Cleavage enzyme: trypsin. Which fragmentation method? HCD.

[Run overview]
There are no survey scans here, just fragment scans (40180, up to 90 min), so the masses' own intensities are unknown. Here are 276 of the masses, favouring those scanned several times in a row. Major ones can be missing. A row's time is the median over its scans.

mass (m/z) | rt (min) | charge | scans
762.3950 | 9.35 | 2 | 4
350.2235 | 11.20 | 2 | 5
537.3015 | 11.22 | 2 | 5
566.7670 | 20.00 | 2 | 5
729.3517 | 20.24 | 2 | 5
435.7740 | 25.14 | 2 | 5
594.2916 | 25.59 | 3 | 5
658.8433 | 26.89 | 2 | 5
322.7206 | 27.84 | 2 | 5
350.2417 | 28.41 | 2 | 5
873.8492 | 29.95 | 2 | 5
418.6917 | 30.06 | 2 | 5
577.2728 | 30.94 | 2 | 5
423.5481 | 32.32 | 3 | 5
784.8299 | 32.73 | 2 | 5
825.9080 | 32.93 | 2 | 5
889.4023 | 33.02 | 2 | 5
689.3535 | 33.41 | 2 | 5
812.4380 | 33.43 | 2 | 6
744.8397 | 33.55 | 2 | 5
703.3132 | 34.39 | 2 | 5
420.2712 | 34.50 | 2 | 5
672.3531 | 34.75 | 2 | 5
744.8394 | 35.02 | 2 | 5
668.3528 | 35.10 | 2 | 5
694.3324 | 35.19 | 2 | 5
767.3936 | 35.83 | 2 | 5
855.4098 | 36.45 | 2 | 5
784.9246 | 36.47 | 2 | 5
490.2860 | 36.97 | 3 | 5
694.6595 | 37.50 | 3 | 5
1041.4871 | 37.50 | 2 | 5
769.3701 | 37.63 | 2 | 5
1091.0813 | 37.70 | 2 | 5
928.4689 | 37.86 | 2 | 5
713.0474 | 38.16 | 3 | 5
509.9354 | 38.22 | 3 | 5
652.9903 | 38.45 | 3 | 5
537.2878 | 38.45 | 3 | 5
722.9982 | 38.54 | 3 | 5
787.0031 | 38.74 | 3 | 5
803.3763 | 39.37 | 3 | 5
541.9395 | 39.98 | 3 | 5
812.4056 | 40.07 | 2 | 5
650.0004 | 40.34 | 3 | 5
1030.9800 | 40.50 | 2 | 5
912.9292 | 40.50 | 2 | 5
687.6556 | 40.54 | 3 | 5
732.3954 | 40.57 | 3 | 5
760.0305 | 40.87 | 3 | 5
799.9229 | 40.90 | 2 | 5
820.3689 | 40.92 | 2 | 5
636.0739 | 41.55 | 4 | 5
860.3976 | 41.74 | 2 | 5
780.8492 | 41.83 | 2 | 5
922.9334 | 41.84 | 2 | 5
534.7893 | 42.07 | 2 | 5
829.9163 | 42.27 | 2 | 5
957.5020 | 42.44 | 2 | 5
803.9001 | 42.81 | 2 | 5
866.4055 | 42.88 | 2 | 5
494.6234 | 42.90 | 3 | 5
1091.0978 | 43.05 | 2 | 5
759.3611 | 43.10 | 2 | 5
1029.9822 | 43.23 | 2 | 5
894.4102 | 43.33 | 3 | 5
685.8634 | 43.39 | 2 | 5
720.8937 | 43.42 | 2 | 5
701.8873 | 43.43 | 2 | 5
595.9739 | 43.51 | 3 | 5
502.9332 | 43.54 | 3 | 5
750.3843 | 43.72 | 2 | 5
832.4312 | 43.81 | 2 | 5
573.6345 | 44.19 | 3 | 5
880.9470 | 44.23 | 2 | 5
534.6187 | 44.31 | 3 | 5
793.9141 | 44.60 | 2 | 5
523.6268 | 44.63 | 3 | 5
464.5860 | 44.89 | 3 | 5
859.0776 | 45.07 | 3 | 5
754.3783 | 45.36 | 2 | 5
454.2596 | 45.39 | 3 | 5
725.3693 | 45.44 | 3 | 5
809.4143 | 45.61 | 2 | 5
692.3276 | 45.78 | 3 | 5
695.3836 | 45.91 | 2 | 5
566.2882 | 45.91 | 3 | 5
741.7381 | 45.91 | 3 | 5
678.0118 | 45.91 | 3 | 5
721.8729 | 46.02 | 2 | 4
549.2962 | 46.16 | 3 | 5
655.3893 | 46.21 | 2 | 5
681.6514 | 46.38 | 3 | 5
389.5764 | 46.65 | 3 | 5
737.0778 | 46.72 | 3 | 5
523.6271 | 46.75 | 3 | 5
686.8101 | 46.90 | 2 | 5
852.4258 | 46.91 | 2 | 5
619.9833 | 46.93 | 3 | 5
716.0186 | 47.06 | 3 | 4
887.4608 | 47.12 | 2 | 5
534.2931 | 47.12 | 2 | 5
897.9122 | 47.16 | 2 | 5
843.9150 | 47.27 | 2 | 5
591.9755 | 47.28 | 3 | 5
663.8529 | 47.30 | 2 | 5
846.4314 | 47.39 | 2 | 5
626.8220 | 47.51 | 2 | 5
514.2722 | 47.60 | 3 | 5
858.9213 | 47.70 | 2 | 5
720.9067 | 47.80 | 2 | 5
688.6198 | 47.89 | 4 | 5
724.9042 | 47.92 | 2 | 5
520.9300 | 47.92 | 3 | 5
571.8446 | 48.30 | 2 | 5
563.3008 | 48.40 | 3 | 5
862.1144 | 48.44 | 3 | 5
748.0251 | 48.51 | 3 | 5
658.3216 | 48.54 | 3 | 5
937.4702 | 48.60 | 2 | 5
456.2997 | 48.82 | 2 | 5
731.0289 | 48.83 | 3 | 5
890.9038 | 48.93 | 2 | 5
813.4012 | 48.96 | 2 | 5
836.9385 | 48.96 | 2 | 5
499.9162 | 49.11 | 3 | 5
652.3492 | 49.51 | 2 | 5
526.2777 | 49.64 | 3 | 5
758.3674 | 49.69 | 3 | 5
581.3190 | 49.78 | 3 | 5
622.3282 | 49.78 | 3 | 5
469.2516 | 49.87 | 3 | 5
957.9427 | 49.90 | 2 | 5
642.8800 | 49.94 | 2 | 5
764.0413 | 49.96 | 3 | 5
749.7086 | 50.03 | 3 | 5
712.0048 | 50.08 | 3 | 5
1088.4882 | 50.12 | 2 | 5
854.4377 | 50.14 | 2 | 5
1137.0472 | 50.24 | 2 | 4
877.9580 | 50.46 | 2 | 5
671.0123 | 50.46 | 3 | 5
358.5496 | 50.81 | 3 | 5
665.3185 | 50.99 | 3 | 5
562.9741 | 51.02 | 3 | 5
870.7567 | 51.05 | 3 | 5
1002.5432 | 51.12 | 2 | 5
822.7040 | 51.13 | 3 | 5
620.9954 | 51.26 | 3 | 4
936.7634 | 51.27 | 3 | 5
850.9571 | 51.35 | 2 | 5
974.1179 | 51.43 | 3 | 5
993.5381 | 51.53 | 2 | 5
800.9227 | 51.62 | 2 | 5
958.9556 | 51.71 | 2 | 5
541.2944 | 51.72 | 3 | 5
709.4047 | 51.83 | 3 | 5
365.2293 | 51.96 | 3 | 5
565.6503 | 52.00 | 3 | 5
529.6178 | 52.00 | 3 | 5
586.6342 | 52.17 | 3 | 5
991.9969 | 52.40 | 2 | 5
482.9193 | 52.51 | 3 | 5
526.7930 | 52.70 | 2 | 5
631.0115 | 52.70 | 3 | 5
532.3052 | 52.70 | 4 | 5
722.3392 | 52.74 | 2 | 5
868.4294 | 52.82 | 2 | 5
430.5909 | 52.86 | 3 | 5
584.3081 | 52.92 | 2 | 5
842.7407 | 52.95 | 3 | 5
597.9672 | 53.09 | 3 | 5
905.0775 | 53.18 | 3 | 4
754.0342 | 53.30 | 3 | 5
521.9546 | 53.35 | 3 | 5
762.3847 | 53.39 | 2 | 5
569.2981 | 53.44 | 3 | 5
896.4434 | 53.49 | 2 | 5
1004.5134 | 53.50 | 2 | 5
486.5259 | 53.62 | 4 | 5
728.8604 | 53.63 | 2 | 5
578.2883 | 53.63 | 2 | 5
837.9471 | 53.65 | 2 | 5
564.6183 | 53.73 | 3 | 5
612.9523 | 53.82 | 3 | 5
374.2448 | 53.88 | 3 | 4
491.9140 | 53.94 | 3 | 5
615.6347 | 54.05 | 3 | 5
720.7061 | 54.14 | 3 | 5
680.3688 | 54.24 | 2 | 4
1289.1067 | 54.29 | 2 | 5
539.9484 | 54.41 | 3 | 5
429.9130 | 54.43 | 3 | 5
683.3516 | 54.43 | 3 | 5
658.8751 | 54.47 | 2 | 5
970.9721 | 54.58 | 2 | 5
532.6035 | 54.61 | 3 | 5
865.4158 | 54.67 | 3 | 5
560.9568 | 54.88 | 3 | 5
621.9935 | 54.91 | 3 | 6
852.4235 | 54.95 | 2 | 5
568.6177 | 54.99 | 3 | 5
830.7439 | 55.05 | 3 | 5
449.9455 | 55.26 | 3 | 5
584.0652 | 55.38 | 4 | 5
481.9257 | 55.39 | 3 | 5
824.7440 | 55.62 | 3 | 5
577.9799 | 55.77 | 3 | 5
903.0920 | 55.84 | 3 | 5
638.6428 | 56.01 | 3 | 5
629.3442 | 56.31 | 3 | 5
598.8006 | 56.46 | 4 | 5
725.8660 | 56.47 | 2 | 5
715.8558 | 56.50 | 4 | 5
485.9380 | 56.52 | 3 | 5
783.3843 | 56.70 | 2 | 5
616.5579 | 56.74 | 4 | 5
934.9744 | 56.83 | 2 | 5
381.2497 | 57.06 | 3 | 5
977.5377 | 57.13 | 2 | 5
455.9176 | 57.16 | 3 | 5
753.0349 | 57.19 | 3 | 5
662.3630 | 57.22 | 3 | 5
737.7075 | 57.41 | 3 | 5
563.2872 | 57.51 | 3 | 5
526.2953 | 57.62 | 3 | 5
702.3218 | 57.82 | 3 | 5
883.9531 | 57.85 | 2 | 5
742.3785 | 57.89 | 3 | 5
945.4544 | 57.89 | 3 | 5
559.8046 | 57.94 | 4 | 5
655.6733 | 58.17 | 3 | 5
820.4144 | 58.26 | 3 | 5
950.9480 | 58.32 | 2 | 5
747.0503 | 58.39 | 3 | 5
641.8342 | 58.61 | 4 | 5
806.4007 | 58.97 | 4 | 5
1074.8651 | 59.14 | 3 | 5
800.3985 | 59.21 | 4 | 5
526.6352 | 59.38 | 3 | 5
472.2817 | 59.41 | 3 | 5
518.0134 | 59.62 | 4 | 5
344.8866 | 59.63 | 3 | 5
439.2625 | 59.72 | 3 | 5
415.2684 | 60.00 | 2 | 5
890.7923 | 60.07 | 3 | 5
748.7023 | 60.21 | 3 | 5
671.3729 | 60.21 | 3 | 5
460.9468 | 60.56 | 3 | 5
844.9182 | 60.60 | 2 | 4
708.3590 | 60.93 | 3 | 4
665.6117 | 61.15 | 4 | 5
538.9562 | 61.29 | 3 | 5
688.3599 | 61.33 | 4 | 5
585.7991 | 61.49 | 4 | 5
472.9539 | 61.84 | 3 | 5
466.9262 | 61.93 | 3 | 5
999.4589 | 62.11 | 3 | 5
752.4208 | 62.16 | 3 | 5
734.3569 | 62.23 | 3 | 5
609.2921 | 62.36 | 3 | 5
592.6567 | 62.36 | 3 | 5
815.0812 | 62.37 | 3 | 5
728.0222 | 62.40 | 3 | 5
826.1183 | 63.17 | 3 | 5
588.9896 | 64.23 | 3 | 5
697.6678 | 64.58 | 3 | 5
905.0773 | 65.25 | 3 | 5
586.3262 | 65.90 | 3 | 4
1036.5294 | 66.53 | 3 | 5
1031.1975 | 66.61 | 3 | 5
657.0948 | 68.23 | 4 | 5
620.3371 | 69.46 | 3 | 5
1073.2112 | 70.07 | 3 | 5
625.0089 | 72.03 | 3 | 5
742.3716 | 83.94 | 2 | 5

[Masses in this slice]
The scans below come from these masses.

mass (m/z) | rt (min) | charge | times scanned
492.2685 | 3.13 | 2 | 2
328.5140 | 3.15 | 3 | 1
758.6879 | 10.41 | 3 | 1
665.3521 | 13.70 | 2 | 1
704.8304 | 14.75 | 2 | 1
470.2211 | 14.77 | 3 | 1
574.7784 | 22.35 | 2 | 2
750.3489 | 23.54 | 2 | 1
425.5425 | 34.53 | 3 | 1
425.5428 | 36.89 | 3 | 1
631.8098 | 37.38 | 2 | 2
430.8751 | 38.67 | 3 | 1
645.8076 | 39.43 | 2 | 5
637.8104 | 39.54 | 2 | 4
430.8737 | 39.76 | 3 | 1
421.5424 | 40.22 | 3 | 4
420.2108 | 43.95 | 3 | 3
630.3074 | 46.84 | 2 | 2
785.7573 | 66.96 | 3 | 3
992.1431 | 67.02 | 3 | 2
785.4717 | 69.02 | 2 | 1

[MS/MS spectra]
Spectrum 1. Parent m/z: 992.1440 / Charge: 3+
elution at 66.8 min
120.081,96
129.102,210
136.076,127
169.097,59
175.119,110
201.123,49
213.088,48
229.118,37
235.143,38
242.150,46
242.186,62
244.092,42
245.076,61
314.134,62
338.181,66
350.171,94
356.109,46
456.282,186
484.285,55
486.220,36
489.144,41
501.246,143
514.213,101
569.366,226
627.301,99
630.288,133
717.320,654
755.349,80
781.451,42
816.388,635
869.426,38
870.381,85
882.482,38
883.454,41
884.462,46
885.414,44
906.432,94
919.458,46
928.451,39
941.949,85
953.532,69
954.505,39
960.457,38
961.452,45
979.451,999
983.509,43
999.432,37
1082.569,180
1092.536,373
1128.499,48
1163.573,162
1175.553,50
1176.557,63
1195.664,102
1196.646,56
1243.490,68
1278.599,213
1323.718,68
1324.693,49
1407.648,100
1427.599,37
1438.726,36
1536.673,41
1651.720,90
Sequence: LKVDLPDTAELQDEEDALYVSEYYR (prob. 99%)
Ion assignments:
Y immonium	136.08
y1	175.12
int(DL-CO)	201.12
int(PD)	213.09
int(DL)	229.12
int(LQ)	242.15
b2	242.19
int(QD)	244.09
int(DE)	245.08
int(PDT)	314.13
y2	338.18
int(YVS)	350.17
b4	456.28
int(ELQD)	486.22
int(DEED)	489.14
y3	501.25
int(PDTAE)	514.21
b5	569.37
int(PDTAEL)	627.30
y4	630.29
y5	717.32
b7	781.45
y6	816.39
b16²⁺	906.43
b17²⁺	941.95
b9	953.53
y7	979.45
b10	1082.57
y8	1092.54
y9	1163.57
b11	1195.66
y10	1278.60
b12	1323.72
y11	1407.65
y12	1536.67
y13	1651.72

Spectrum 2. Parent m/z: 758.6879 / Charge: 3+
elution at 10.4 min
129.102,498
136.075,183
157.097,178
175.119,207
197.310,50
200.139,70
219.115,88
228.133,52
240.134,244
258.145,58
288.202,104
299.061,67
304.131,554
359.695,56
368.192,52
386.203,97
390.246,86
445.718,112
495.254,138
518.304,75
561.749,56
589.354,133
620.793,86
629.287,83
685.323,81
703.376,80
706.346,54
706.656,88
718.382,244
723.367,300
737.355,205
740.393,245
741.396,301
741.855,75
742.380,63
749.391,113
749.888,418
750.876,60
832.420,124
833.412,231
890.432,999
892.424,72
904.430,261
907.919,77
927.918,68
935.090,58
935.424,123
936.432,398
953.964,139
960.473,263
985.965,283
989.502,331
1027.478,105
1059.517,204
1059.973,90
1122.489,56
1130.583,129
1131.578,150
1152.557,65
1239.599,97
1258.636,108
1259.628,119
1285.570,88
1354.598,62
Sequence: GVM(+15.99)VGM(+15.99)GQKDSYVGDEAQSKR (prob. 99%)
Ion assignments:
a2	129.10
Y immonium	136.08
b2	157.10
y1	175.12
b3-CH4SO	240.13
b3	304.13
y6²⁺	359.70
y3	390.25
y8²⁺	445.72
y9²⁺	495.25
y4	518.30
b11²⁺	561.75
y19³⁺	706.66
y6	718.38
p-CH4SO³⁺	737.36
y13²⁺	741.86
y7	833.41
y8	890.43
y17-CH4SO²⁺	904.43
y16²⁺	907.92
y17-NH3²⁺	927.92
y17²⁺	936.43
y18-CH4SO²⁺	953.96
y18²⁺	985.97
y9	989.50
b11	1122.49
y10	1152.56
y11	1239.60

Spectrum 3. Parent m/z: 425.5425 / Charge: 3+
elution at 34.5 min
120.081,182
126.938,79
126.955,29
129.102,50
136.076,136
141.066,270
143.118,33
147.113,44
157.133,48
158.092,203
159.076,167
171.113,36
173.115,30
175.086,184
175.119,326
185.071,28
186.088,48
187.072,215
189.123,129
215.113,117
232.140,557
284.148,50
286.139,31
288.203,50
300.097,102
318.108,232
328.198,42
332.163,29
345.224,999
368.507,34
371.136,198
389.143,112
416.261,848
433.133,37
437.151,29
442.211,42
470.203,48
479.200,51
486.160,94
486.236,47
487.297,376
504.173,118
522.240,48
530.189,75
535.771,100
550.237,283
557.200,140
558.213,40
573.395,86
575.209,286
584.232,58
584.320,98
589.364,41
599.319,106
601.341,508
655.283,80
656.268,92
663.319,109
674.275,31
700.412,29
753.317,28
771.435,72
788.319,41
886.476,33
Sequence: ADW(+15.99)DAVNAAIGR (prob. 45%); alternatively ADW(+15.99)DAVNAALGR (prob. 45%)
The sequence fits with Ile and with Leu.
Ion assignments (first sequence):
int(AV-CO)	143.12
y1-NH3	158.09
a2	159.08
int(AV)	171.11
y3²⁺	173.12
y1	175.12
int(NA)	186.09
b2	187.07
y2-NH3	215.11
y2	232.14
int(DAV)	286.14
int(DW(+15.99))	318.11
y3-NH3	328.20
y3	345.22
b3-H2O	371.14
b3	389.14
y4	416.26
int(DW(+15.99)D)	433.13
b4-H2O	486.16
y5	487.30
b4	504.17
y10-H2O²⁺	535.77
b5-H2O	557.20
b5	575.21
y6-NH3	584.32
y6	601.34
b6-H2O	656.27
b6	674.28
y7	700.41
b7	788.32
y9	886.48

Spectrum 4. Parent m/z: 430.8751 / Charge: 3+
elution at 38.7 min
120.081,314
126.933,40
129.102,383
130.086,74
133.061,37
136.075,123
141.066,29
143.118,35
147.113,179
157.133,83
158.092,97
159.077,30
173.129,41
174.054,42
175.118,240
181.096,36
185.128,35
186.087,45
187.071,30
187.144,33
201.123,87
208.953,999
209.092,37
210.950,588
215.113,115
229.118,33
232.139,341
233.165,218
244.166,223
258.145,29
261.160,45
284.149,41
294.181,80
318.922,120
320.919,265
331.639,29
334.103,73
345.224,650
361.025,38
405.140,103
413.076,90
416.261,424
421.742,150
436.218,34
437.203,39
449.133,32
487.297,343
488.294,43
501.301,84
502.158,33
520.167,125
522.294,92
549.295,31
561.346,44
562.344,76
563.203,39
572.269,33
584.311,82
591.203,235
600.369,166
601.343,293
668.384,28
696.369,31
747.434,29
Sequence: ADW(+31.99)DAVNAAIGR (prob. 45%); alternatively ADW(+31.99)DAVNAALGR (prob. 45%)
The sequence fits with Ile and with Leu.
Ion assignments (first sequence):
y1-NH3	158.09
a2	159.08
y1	175.12
b2	187.07
y2-NH3	215.11
y2	232.14
y3	345.22
b3	405.14
y4	416.26
y5	487.30
b4-H2O	502.16
b4	520.17
y6-NH3	584.31
b5	591.20
y6	601.34

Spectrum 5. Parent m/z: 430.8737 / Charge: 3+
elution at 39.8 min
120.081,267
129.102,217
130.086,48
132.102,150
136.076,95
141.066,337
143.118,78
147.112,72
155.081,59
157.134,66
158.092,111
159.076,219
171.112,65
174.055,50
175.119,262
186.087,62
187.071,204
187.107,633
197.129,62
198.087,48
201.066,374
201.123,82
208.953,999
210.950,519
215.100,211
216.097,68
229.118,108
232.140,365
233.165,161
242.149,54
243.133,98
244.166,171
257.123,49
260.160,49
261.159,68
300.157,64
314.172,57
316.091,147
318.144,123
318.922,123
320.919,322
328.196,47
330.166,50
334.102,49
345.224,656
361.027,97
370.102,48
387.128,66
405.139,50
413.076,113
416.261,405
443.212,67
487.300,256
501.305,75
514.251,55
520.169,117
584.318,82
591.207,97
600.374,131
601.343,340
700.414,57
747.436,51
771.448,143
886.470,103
Sequence: ADW(+31.99)DAVNAAIGR (prob. 45%); alternatively ADW(+31.99)DAVNAALGR (prob. 45%)
The sequence fits with Ile and with Leu.
Ion assignments (first sequence):
y1-NH3	158.09
a2	159.08
y1	175.12
b2	187.07
y2	232.14
int(AIG)	242.15
int(NAA)	257.12
y3-NH3	328.20
y3	345.22
b3-H2O	387.13
b3	405.14
y4	416.26
y5	487.30
b4	520.17
y6-NH3	584.32
b5	591.21
y6	601.34
y7	700.41
y8	771.45
y9	886.47

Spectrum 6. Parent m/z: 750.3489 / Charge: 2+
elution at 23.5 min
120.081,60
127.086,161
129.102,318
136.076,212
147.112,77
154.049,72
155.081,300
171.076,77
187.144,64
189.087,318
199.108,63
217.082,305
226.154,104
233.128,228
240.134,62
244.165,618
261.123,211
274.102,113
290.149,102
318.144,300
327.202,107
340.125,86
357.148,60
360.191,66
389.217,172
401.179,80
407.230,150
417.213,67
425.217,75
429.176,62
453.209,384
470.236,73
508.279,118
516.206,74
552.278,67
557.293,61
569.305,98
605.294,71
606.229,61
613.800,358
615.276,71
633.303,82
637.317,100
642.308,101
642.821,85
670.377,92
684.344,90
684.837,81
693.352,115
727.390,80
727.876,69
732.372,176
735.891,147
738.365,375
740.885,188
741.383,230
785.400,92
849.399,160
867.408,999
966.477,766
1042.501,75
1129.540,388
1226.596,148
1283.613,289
Sequence: SEGPYVETETYPK (prob. 99%)
Ion assignments:
int(GP-CO)	127.09
y1-H2O	129.10
Y immonium	136.08
y1	147.11
int(GP)	155.08
a2	189.09
b2	217.08
y2-H2O	226.15
int(PY-CO)	233.13
y2	244.17
int(PY)	261.12
b3	274.10
int(GPY)	318.14
int(PYV)	360.19
y3-H2O	389.22
y3	407.23
int(GPYV)	417.21
y4	508.28
b5-H2O	516.21
y10²⁺	613.80
b6-H2O	615.28
y11-H2O²⁺	633.30
y5	637.32
y11²⁺	642.31
y6	738.37
y7-H2O	849.40
y7	867.41
y8	966.48
y9	1129.54
y10	1226.60
y11	1283.61

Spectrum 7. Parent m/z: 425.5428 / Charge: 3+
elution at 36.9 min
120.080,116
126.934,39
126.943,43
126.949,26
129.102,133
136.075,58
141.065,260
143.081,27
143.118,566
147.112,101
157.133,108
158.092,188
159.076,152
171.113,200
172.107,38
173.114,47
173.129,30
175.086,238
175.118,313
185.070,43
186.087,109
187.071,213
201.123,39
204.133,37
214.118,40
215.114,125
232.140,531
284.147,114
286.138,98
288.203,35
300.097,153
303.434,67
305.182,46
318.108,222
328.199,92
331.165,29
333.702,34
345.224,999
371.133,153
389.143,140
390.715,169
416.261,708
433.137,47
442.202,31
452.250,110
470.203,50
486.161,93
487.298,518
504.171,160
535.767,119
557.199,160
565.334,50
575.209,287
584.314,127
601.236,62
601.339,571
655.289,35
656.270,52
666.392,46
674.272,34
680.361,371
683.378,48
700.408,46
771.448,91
Sequence: ADW(+15.99)DAVNAAIGR (prob. 45%); alternatively ADW(+15.99)DAVNAALGR (prob. 45%)
The sequence fits with Ile and with Leu.
Ion assignments (first sequence):
int(AA)	143.08
int(AV-CO)	143.12
y1-NH3	158.09
a2	159.08
int(AV)	171.11
y3²⁺	173.11
y1	175.12
int(NA)	186.09
b2	187.07
int(VN)	214.12
y2-NH3	215.11
y2	232.14
int(DAV)	286.14
int(DW(+15.99))	318.11
y3-NH3	328.20
y3	345.22
b3-H2O	371.13
b3	389.14
y4	416.26
int(DW(+15.99)D)	433.14
b4-H2O	486.16
y5	487.30
b4	504.17
y10-H2O²⁺	535.77
b5-H2O	557.20
b5	575.21
y6-NH3	584.31
y6	601.34
b6-H2O	656.27
b6	674.27
y7-NH3	683.38
y7	700.41
y8	771.45

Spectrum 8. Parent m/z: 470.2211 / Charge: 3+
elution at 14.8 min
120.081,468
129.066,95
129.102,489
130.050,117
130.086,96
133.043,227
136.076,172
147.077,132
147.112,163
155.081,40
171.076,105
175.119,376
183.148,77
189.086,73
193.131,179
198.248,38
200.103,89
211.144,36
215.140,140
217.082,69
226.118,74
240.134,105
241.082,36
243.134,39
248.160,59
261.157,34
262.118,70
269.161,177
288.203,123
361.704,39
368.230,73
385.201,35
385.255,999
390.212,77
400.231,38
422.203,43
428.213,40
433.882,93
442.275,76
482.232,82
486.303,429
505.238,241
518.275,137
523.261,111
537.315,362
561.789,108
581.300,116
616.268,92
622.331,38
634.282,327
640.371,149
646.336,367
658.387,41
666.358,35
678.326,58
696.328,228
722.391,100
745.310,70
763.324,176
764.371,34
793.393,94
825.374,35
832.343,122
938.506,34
Sequence: KNFDEEC(+57.02)TPIR (prob. 99%)
Ion assignments:
F immonium	120.08
C(cam) immonium	133.04
y1	175.12
int(PI-CO)	183.15
y3²⁺	193.13
int(PI)	211.14
b2-NH3	226.12
int(NF)	262.12
y2	288.20
y3-NH3	368.23
y3	385.26
b3	390.21
y4	486.30
b4	505.24
b5-H2O	616.27
b5	634.28
y5	646.34
b6-H2O	745.31
b6	763.32

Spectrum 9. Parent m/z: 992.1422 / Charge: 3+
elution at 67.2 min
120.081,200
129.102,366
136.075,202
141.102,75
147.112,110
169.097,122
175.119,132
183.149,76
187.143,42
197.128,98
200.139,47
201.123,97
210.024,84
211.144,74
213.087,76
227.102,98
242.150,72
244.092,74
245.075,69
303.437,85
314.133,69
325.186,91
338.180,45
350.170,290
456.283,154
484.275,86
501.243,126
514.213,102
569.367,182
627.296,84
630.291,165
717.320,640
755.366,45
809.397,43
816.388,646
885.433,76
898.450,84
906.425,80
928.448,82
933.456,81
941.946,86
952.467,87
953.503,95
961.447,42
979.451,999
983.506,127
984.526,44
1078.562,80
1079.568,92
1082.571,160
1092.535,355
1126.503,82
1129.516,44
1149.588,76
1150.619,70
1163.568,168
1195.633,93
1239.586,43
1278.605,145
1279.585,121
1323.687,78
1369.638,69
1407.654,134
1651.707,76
Same precursor as scan 1 and at about the same time. Shared peaks include that scan's y5, y6, y7, y8, y9, y10, y11 and y13.
Sequence: LKVDLPDTAELQDEEDALYVSEYYR (prob. 98%)
Ion assignments:
Y immonium	136.08
y1	175.12
int(LP-CO)	183.15
int(LP)	211.14
int(PD)	213.09
int(LQ)	242.15
int(QD)	244.09
int(DE)	245.08
int(PDT)	314.13
y2	338.18
int(YVS)	350.17
b4	456.28
y3	501.24
int(PDTAE)	514.21
b5	569.37
int(PDTAEL)	627.30
y4	630.29
y5	717.32
y6	816.39
b16²⁺	906.43
b17²⁺	941.95
y7-H2O	961.45
y7	979.45
b10	1082.57
y8	1092.54
y9	1163.57
b11	1195.63
y10	1278.61
y11	1407.65
y13	1651.71

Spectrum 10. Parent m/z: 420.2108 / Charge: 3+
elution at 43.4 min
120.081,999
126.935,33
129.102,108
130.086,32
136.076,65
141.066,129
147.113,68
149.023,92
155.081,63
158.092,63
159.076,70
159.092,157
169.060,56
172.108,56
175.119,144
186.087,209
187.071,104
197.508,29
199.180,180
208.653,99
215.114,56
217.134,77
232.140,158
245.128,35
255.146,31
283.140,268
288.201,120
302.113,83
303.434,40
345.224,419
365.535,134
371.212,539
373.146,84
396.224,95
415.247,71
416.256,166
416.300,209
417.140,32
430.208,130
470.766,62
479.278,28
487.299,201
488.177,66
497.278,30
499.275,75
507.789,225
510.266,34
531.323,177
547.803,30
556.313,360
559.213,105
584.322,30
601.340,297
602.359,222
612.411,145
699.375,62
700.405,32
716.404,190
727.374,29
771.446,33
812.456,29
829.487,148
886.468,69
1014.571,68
Sequence: ADWDAVNAAIGR (prob. 50%); alternatively ADWDAVNAALGR (prob. 50%)
The sequence fits with Ile and with Leu.
Ion assignments (first sequence):
y1-NH3	158.09
a2	159.08
W immonium	159.09
b2-H2O	169.06
y1	175.12
b2	187.07
y2-NH3	215.11
y2	232.14
y3	345.22
b3	373.15
int(DWD)	417.14
y5	487.30
b4	488.18
b5	559.21
y6	601.34
y7	700.41
y8	771.45
y9	886.47
Probable second peptide in the scan: FPGQLNADLRK, charge 3, m/z 420.23; its peaks: y1 147.11, b2 245.13, y3 416.30, b4 430.21, y4 531.32, y5 602.36, y6 716.40, y7 829.49, y9 1014.57

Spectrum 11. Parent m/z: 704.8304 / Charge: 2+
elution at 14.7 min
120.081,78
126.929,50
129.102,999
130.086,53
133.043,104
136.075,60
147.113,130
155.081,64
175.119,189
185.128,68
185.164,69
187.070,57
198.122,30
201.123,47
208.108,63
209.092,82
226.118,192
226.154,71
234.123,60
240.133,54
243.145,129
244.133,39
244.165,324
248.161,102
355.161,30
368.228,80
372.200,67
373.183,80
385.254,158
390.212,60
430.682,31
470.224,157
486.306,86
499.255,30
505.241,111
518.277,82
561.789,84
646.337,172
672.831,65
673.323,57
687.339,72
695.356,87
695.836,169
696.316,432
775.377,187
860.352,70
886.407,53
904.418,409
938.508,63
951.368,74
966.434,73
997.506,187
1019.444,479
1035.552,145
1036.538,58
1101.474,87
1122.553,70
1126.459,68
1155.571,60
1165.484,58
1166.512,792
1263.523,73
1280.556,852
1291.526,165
Same neutral mass as scan 8, in a different charge state and at about the same time. Shared peaks include that scan's b3, b4, y1, y3, y4 and y5.
Sequence: KNFDEEC(+57.02)TPIR (prob. 99%)
Ion assignments:
F immonium	120.08
C(cam) immonium	133.04
y1	175.12
b2-NH3	226.12
b2	243.15
y3-NH3	368.23
b3-H2O	372.20
b3-NH3	373.18
y3	385.25
b3	390.21
y4	486.31
b4	505.24
y5	646.34
p-NH3²⁺	696.32
y6	775.38
y7-H2O	886.41
y7	904.42
y8	1019.44
y9	1166.51
y10-NH3	1263.52
y10	1280.56

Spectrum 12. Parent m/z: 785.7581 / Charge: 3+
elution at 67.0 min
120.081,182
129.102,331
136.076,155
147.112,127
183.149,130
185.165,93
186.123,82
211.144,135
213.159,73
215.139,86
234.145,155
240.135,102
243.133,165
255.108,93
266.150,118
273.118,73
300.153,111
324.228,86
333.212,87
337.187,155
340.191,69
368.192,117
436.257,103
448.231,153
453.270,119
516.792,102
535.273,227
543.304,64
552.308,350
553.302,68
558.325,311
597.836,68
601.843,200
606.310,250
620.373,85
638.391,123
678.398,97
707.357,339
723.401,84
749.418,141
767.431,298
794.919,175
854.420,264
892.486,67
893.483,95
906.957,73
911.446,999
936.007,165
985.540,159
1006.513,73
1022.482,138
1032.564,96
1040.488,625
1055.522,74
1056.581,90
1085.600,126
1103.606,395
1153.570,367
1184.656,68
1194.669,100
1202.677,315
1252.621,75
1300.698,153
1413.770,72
Sequence: GAGSIVSAGELLGTLDLKDPSQVK (prob. 90%)
Ion assignments:
y1-H2O	129.10
y1	147.11
b4-H2O	255.11
b4	273.12
b5-H2O	368.19
y5	558.33
y17²⁺	892.49
y18²⁺	936.01
y19²⁺	985.54
y21²⁺	1085.60
y12	1300.70

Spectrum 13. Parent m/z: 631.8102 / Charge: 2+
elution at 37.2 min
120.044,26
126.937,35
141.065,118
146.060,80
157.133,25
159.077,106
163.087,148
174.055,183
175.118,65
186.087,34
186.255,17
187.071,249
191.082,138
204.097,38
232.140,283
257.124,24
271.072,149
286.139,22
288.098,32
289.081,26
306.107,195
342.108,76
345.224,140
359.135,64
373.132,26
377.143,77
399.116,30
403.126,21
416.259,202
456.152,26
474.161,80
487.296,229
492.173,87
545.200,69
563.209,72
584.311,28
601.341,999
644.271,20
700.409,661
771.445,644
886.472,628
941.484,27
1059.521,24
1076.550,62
Sequence: ADW(+3.99)DAVNAAIGR (prob. 45%); alternatively ADW(+3.99)DAVNAALGR (prob. 45%)
The sequence fits with Ile and with Leu.
Ion assignments (first sequence):
a2	159.08
y1	175.12
int(NA)	186.09
b2	187.07
y2	232.14
int(NAA)	257.12
int(DAV)	286.14
int(DW(+3.99))	306.11
y3	345.22
b3-H2O	359.14
b3	377.14
y4	416.26
b4-H2O	474.16
y5	487.30
b4	492.17
b5-H2O	545.20
b5	563.21
y6-NH3	584.31
y6	601.34
b6-H2O	644.27
y7	700.41
y8	771.45
y9	886.47
y10-NH3	1059.52
y10	1076.55

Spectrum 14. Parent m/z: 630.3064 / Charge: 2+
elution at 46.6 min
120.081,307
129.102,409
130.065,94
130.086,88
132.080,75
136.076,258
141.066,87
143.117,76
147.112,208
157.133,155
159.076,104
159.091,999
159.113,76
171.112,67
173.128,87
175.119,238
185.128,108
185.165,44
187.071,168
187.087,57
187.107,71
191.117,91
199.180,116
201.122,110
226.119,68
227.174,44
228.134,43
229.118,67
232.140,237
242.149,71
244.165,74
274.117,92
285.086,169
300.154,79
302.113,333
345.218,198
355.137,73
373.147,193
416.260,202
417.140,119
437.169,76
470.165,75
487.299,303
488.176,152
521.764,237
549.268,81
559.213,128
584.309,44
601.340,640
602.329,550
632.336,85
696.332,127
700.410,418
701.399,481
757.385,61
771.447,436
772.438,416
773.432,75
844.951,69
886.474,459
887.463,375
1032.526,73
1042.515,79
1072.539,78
Sequence: ADWDAVNAAIGR selected as M+1 (prob. 75%); alternatively ADWDAVN(+0.98)AAIGR (prob. 5%); alternatively ADWDAVN(+0.98)AALGR (prob. 5%)
Ion assignments (first sequence):
int(AV-CO)	143.12
int(AI-CO)	157.13
a2	159.08
W immonium	159.09
int(AV)	171.11
y1	175.12
int(AI)	185.13
b2	187.07
y2	232.14
int(AIG)	242.15
int(DW-CO)	274.12
int(DW)	302.11
y3	345.22
b3-H2O	355.14
b3	373.15
y4	416.26
int(DWD)	417.14
b4-H2O	470.17
y5	487.30
b4	488.18
b5	559.21
y6-NH3	584.31
y6	601.34
y7	700.41
y8	771.45
y9	886.47
y10	1072.54

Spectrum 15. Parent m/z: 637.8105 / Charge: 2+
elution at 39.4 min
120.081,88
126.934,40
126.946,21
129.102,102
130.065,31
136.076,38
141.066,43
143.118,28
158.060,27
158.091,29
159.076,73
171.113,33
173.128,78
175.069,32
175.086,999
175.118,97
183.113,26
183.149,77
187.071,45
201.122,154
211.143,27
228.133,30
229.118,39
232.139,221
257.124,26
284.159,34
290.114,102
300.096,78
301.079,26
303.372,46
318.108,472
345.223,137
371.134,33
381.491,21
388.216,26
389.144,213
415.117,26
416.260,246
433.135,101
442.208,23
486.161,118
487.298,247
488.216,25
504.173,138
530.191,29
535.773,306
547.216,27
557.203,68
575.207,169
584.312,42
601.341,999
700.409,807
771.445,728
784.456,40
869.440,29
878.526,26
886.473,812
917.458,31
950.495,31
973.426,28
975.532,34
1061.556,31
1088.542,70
Sequence: ADW(+15.99)DAVNAAIGR (prob. 45%); alternatively ADW(+15.99)DAVNAALGR (prob. 45%)
The sequence fits with Ile and with Leu.
Ion assignments (first sequence):
int(AV-CO)	143.12
y1-NH3	158.09
a2	159.08
int(AV)	171.11
y1	175.12
b2	187.07
y2	232.14
int(NAA)	257.12
int(DW(+15.99)-CO)	290.11
int(DW(+15.99))	318.11
y3	345.22
b3-H2O	371.13
b3	389.14
y4	416.26
int(DW(+15.99)D)	433.14
b4-H2O	486.16
y5	487.30
b4	504.17
y10-H2O²⁺	535.77
a5	547.22
b5-H2O	557.20
b5	575.21
y6-NH3	584.31
y6	601.34
y7	700.41
y8	771.45
y9-NH3	869.44
y9	886.47
y10	1088.54

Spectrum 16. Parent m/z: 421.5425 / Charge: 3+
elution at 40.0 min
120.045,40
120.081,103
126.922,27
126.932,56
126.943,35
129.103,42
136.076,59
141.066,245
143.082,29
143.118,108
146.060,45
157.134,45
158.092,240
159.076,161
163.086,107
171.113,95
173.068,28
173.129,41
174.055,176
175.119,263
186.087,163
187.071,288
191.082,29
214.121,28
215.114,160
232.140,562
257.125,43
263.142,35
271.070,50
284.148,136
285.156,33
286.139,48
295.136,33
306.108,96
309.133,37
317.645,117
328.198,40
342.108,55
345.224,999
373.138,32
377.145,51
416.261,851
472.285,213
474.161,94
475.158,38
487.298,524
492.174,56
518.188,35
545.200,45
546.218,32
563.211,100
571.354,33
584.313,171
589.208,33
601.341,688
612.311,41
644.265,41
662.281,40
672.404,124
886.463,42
Sequence: ADW(+3.99)DAVNAAIGR (prob. 45%); alternatively ADW(+3.99)DAVNAALGR (prob. 45%)
The sequence fits with Ile and with Leu.
Ion assignments (first sequence):
int(AA)	143.08
int(AV-CO)	143.12
y1-NH3	158.09
a2	159.08
int(AV)	171.11
y1	175.12
int(NA)	186.09
b2	187.07
y2-NH3	215.11
y2	232.14
int(NAA)	257.13
int(AVN)	285.16
int(DAV)	286.14
int(DW(+3.99))	306.11
y3-NH3	328.20
y3	345.22
b3	377.15
y4	416.26
b4-H2O	474.16
y5	487.30
b4	492.17
b5-H2O	545.20
b5	563.21
y6-NH3	584.31
y6	601.34
b6-H2O	644.27
b6	662.28

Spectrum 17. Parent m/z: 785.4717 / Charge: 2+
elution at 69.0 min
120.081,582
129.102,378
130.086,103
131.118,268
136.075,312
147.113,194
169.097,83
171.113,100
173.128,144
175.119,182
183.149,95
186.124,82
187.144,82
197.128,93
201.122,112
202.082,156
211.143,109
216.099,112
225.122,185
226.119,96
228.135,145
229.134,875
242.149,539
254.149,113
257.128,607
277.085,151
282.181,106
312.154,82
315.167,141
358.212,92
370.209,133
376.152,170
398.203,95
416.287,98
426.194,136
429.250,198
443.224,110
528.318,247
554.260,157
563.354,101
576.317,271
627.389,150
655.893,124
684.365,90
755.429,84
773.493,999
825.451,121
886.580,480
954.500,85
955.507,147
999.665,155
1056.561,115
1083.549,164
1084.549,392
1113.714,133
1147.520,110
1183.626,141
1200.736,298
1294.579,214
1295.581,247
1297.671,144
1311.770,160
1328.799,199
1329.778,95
Sequence: LQQSNIIPIFAVVK (prob. 99%)
Ion assignments:
F immonium	120.08
y1-H2O	129.10
y1-NH3	130.09
y1	147.11
b2-NH3	225.12
b2	242.15
int(SNI)	315.17
int(PIF)	358.21
b3	370.21
y4	416.29
int(PIFA)	429.25
int(QSNI)	443.22
int(PIFAV)	528.32
b5-NH3	554.26
y5	563.35
int(PIFAVV)	627.39
y12-H2O²⁺	655.89
b6	684.37
y7	773.49
y8	886.58
y9	999.67
y10	1113.71
y11	1200.74
y12-NH3	1311.77
y12	1328.80

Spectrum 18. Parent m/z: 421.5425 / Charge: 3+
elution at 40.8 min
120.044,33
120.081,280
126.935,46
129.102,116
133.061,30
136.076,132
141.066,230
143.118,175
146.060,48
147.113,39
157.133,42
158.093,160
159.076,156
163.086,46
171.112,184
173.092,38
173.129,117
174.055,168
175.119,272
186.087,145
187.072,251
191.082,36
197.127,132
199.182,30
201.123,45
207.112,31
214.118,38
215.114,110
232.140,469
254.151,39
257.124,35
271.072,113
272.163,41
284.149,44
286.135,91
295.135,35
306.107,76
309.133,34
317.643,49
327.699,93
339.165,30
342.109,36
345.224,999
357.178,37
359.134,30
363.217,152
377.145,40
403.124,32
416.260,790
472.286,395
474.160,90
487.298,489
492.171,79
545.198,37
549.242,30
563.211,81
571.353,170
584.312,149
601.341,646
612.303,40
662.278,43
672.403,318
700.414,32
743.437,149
Sequence: ADW(+3.99)DAVNAAIGR (prob. 45%); alternatively ADW(+3.99)DAVNAALGR (prob. 45%)
The sequence fits with Ile and with Leu.
Ion assignments (first sequence):
int(AV-CO)	143.12
y1-NH3	158.09
a2	159.08
int(AV)	171.11
y1	175.12
int(NA)	186.09
b2	187.07
int(VN)	214.12
y2-NH3	215.11
y2	232.14
int(NAA)	257.12
int(DW(+3.99))	306.11
y3	345.22
b3-H2O	359.13
b3	377.15
y4	416.26
b4-H2O	474.16
y5	487.30
b4	492.17
b5-H2O	545.20
b5	563.21
y6-NH3	584.31
y6	601.34
b6	662.28
y7	700.41

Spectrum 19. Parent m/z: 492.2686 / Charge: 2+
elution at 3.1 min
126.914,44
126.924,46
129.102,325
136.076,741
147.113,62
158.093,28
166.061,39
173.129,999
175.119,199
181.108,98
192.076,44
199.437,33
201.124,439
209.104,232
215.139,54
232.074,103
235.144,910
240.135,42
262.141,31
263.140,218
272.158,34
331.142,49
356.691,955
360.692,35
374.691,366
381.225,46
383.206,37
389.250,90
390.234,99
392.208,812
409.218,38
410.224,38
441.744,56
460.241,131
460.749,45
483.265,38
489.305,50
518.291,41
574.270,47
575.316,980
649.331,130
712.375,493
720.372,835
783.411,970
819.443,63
Sequence: TVAHGETLR (prob. 99%)
Ion assignments:
y1-NH3	158.09
a2	173.13
y1	175.12
int(AH-CO)	181.11
b2	201.12
int(AH)	209.10
int(TL)	215.14
b3	272.16
y6²⁺	356.69
a4	381.23
y7-H2O²⁺	383.21
y3	389.25
y7²⁺	392.21
b4	409.22
y8²⁺	441.74
p-H2O²⁺	483.27
y4	518.29
y5	575.32
y6	712.38
y7	783.41

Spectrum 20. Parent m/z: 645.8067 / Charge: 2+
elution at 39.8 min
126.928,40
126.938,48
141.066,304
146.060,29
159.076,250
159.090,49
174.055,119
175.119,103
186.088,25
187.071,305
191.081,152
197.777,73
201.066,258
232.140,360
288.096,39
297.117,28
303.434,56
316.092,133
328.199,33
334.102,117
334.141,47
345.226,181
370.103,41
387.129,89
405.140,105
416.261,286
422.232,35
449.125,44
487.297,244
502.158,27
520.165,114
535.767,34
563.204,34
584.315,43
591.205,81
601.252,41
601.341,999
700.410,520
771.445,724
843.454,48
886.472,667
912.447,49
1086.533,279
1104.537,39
Sequence: ADW(+31.99)DAVNAAIGR (prob. 45%); alternatively ADW(+31.99)DAVNAALGR (prob. 45%)
The sequence fits with Ile and with Leu.
Ion assignments (first sequence):
a2	159.08
W immonium	159.09
y1	175.12
int(NA)	186.09
b2	187.07
y2	232.14
y3-NH3	328.20
int(DW(+31.99))	334.10
y3	345.23
b3-H2O	387.13
b3	405.14
y4	416.26
y5	487.30
b4-H2O	502.16
b4	520.17
a5	563.20
y6-NH3	584.32
b5	591.21
y6	601.34
y7	700.41
y8	771.45
y9	886.47
y10-H2O	1086.53
y10	1104.54

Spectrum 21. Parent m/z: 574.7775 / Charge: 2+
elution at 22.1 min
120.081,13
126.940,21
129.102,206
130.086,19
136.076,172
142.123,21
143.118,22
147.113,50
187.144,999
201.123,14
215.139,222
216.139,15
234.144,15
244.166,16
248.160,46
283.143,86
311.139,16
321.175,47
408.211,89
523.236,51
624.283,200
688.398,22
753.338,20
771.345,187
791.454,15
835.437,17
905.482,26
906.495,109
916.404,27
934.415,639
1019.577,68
Sequence: TIYFTDSSSK (prob. 99%)
Ion assignments:
F immonium	120.08
y1-H2O	129.10
y1-NH3	130.09
Y immonium	136.08
y1	147.11
a2	187.14
b2	215.14
y2	234.14
int(YF-CO)	283.14
int(YF)	311.14
y3	321.18
y4	408.21
y5	523.24
y6	624.28
y7-H2O	753.34
y7	771.35
y8-H2O	916.40
y8	934.42

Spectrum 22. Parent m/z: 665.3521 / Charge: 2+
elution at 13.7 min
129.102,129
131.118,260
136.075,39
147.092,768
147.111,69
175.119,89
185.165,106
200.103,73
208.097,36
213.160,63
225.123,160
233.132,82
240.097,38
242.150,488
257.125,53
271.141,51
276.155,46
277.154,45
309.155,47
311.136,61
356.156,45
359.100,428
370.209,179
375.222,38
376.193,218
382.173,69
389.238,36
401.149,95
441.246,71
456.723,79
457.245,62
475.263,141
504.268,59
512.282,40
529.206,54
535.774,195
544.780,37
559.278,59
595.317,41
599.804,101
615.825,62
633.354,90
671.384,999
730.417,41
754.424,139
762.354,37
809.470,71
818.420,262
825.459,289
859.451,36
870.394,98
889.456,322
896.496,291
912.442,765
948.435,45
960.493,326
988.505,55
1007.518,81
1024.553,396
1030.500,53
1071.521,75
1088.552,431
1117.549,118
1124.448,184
Sequence: LQQAAM(+15.99)PVVSNR (prob. 99%)
Ion assignments:
y1	175.12
int(QA)	200.10
b2-NH3	225.12
b2	242.15
int(QQ)	257.13
int(QAA)	271.14
b3	370.21
y3	376.19
b4	441.25
y4	475.26
b5	512.28
y10-H2O²⁺	535.77
y10²⁺	544.78
b6-CH4SO	595.32
y11-H2O²⁺	599.80
p-CH4SO²⁺	633.35
y6	671.38
y7-CH4SO	754.42
y7	818.42
y8-CH4SO	825.46
y8	889.46
y9-CH4SO	896.50
y9	960.49
y10-CH4SO	1024.55
y10-NH3	1071.52
y10	1088.55

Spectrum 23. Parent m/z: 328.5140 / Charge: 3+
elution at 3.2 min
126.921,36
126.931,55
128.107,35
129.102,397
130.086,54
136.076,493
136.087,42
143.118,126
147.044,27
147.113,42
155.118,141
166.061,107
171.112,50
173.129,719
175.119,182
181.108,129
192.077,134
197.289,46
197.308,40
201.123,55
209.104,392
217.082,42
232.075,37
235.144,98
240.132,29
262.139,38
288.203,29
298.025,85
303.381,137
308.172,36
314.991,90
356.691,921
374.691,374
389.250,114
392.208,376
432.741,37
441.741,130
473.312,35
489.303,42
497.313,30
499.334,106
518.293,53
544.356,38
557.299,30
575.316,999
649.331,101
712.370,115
Same neutral mass as scan 19, at another charge and at about the same time. The peaks in common include that scan's y1, y3, y4, y5, y6, y6²⁺, y7²⁺ and y8²⁺.
Sequence: TVAHGETLR (prob. 99%)
Ion assignments:
int(VA-CO)	143.12
int(VA)	171.11
a2	173.13
y1	175.12
int(AH-CO)	181.11
b2	201.12
int(AH)	209.10
y2	288.20
int(VAH)	308.17
y6²⁺	356.69
y3	389.25
y7²⁺	392.21
y8-H2O²⁺	432.74
y8²⁺	441.74
y4	518.29
y5-H2O	557.30
y5	575.32
y6	712.37

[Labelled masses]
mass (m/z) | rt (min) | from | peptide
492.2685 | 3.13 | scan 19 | TVAHGETLR
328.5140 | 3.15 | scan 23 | TVAHGETLR
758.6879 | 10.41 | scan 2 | GVM(+15.99)VGM(+15.99)GQKDSYVGDEAQSKR
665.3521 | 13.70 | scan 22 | LQQAAM(+15.99)PVVSNR
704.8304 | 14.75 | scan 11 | KNFDEEC(+57.02)TPIR
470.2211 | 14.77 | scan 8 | KNFDEEC(+57.02)TPIR
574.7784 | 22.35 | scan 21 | TIYFTDSSSK
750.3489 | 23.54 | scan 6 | SEGPYVETETYPK
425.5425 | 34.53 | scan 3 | ADW(+15.99)DAVNAAIGR (I or L uncertain)
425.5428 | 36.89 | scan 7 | ADW(+15.99)DAVNAAIGR (I or L uncertain)
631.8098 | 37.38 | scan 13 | ADW(+3.99)DAVNAAIGR (I or L uncertain)
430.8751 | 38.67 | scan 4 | ADW(+31.99)DAVNAAIGR (I or L uncertain)
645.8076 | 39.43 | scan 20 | ADW(+31.99)DAVNAAIGR (I or L uncertain)
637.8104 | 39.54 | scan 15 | ADW(+15.99)DAVNAAIGR (I or L uncertain)
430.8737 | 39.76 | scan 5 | ADW(+31.99)DAVNAAIGR (I or L uncertain)
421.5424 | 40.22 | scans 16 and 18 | ADW(+3.99)DAVNAAIGR (I or L uncertain)
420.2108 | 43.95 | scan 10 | ADWDAVNAAIGR (I or L uncertain)
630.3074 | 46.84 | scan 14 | ADWDAVNAAIGR selected as M+1 (I or L uncertain)
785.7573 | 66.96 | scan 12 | GAGSIVSAGELLGTLDLKDPSQVK
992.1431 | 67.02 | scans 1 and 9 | LKVDLPDTAELQDEEDALYVSEYYR
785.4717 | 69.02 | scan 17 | LQQSNIIPIFAVVK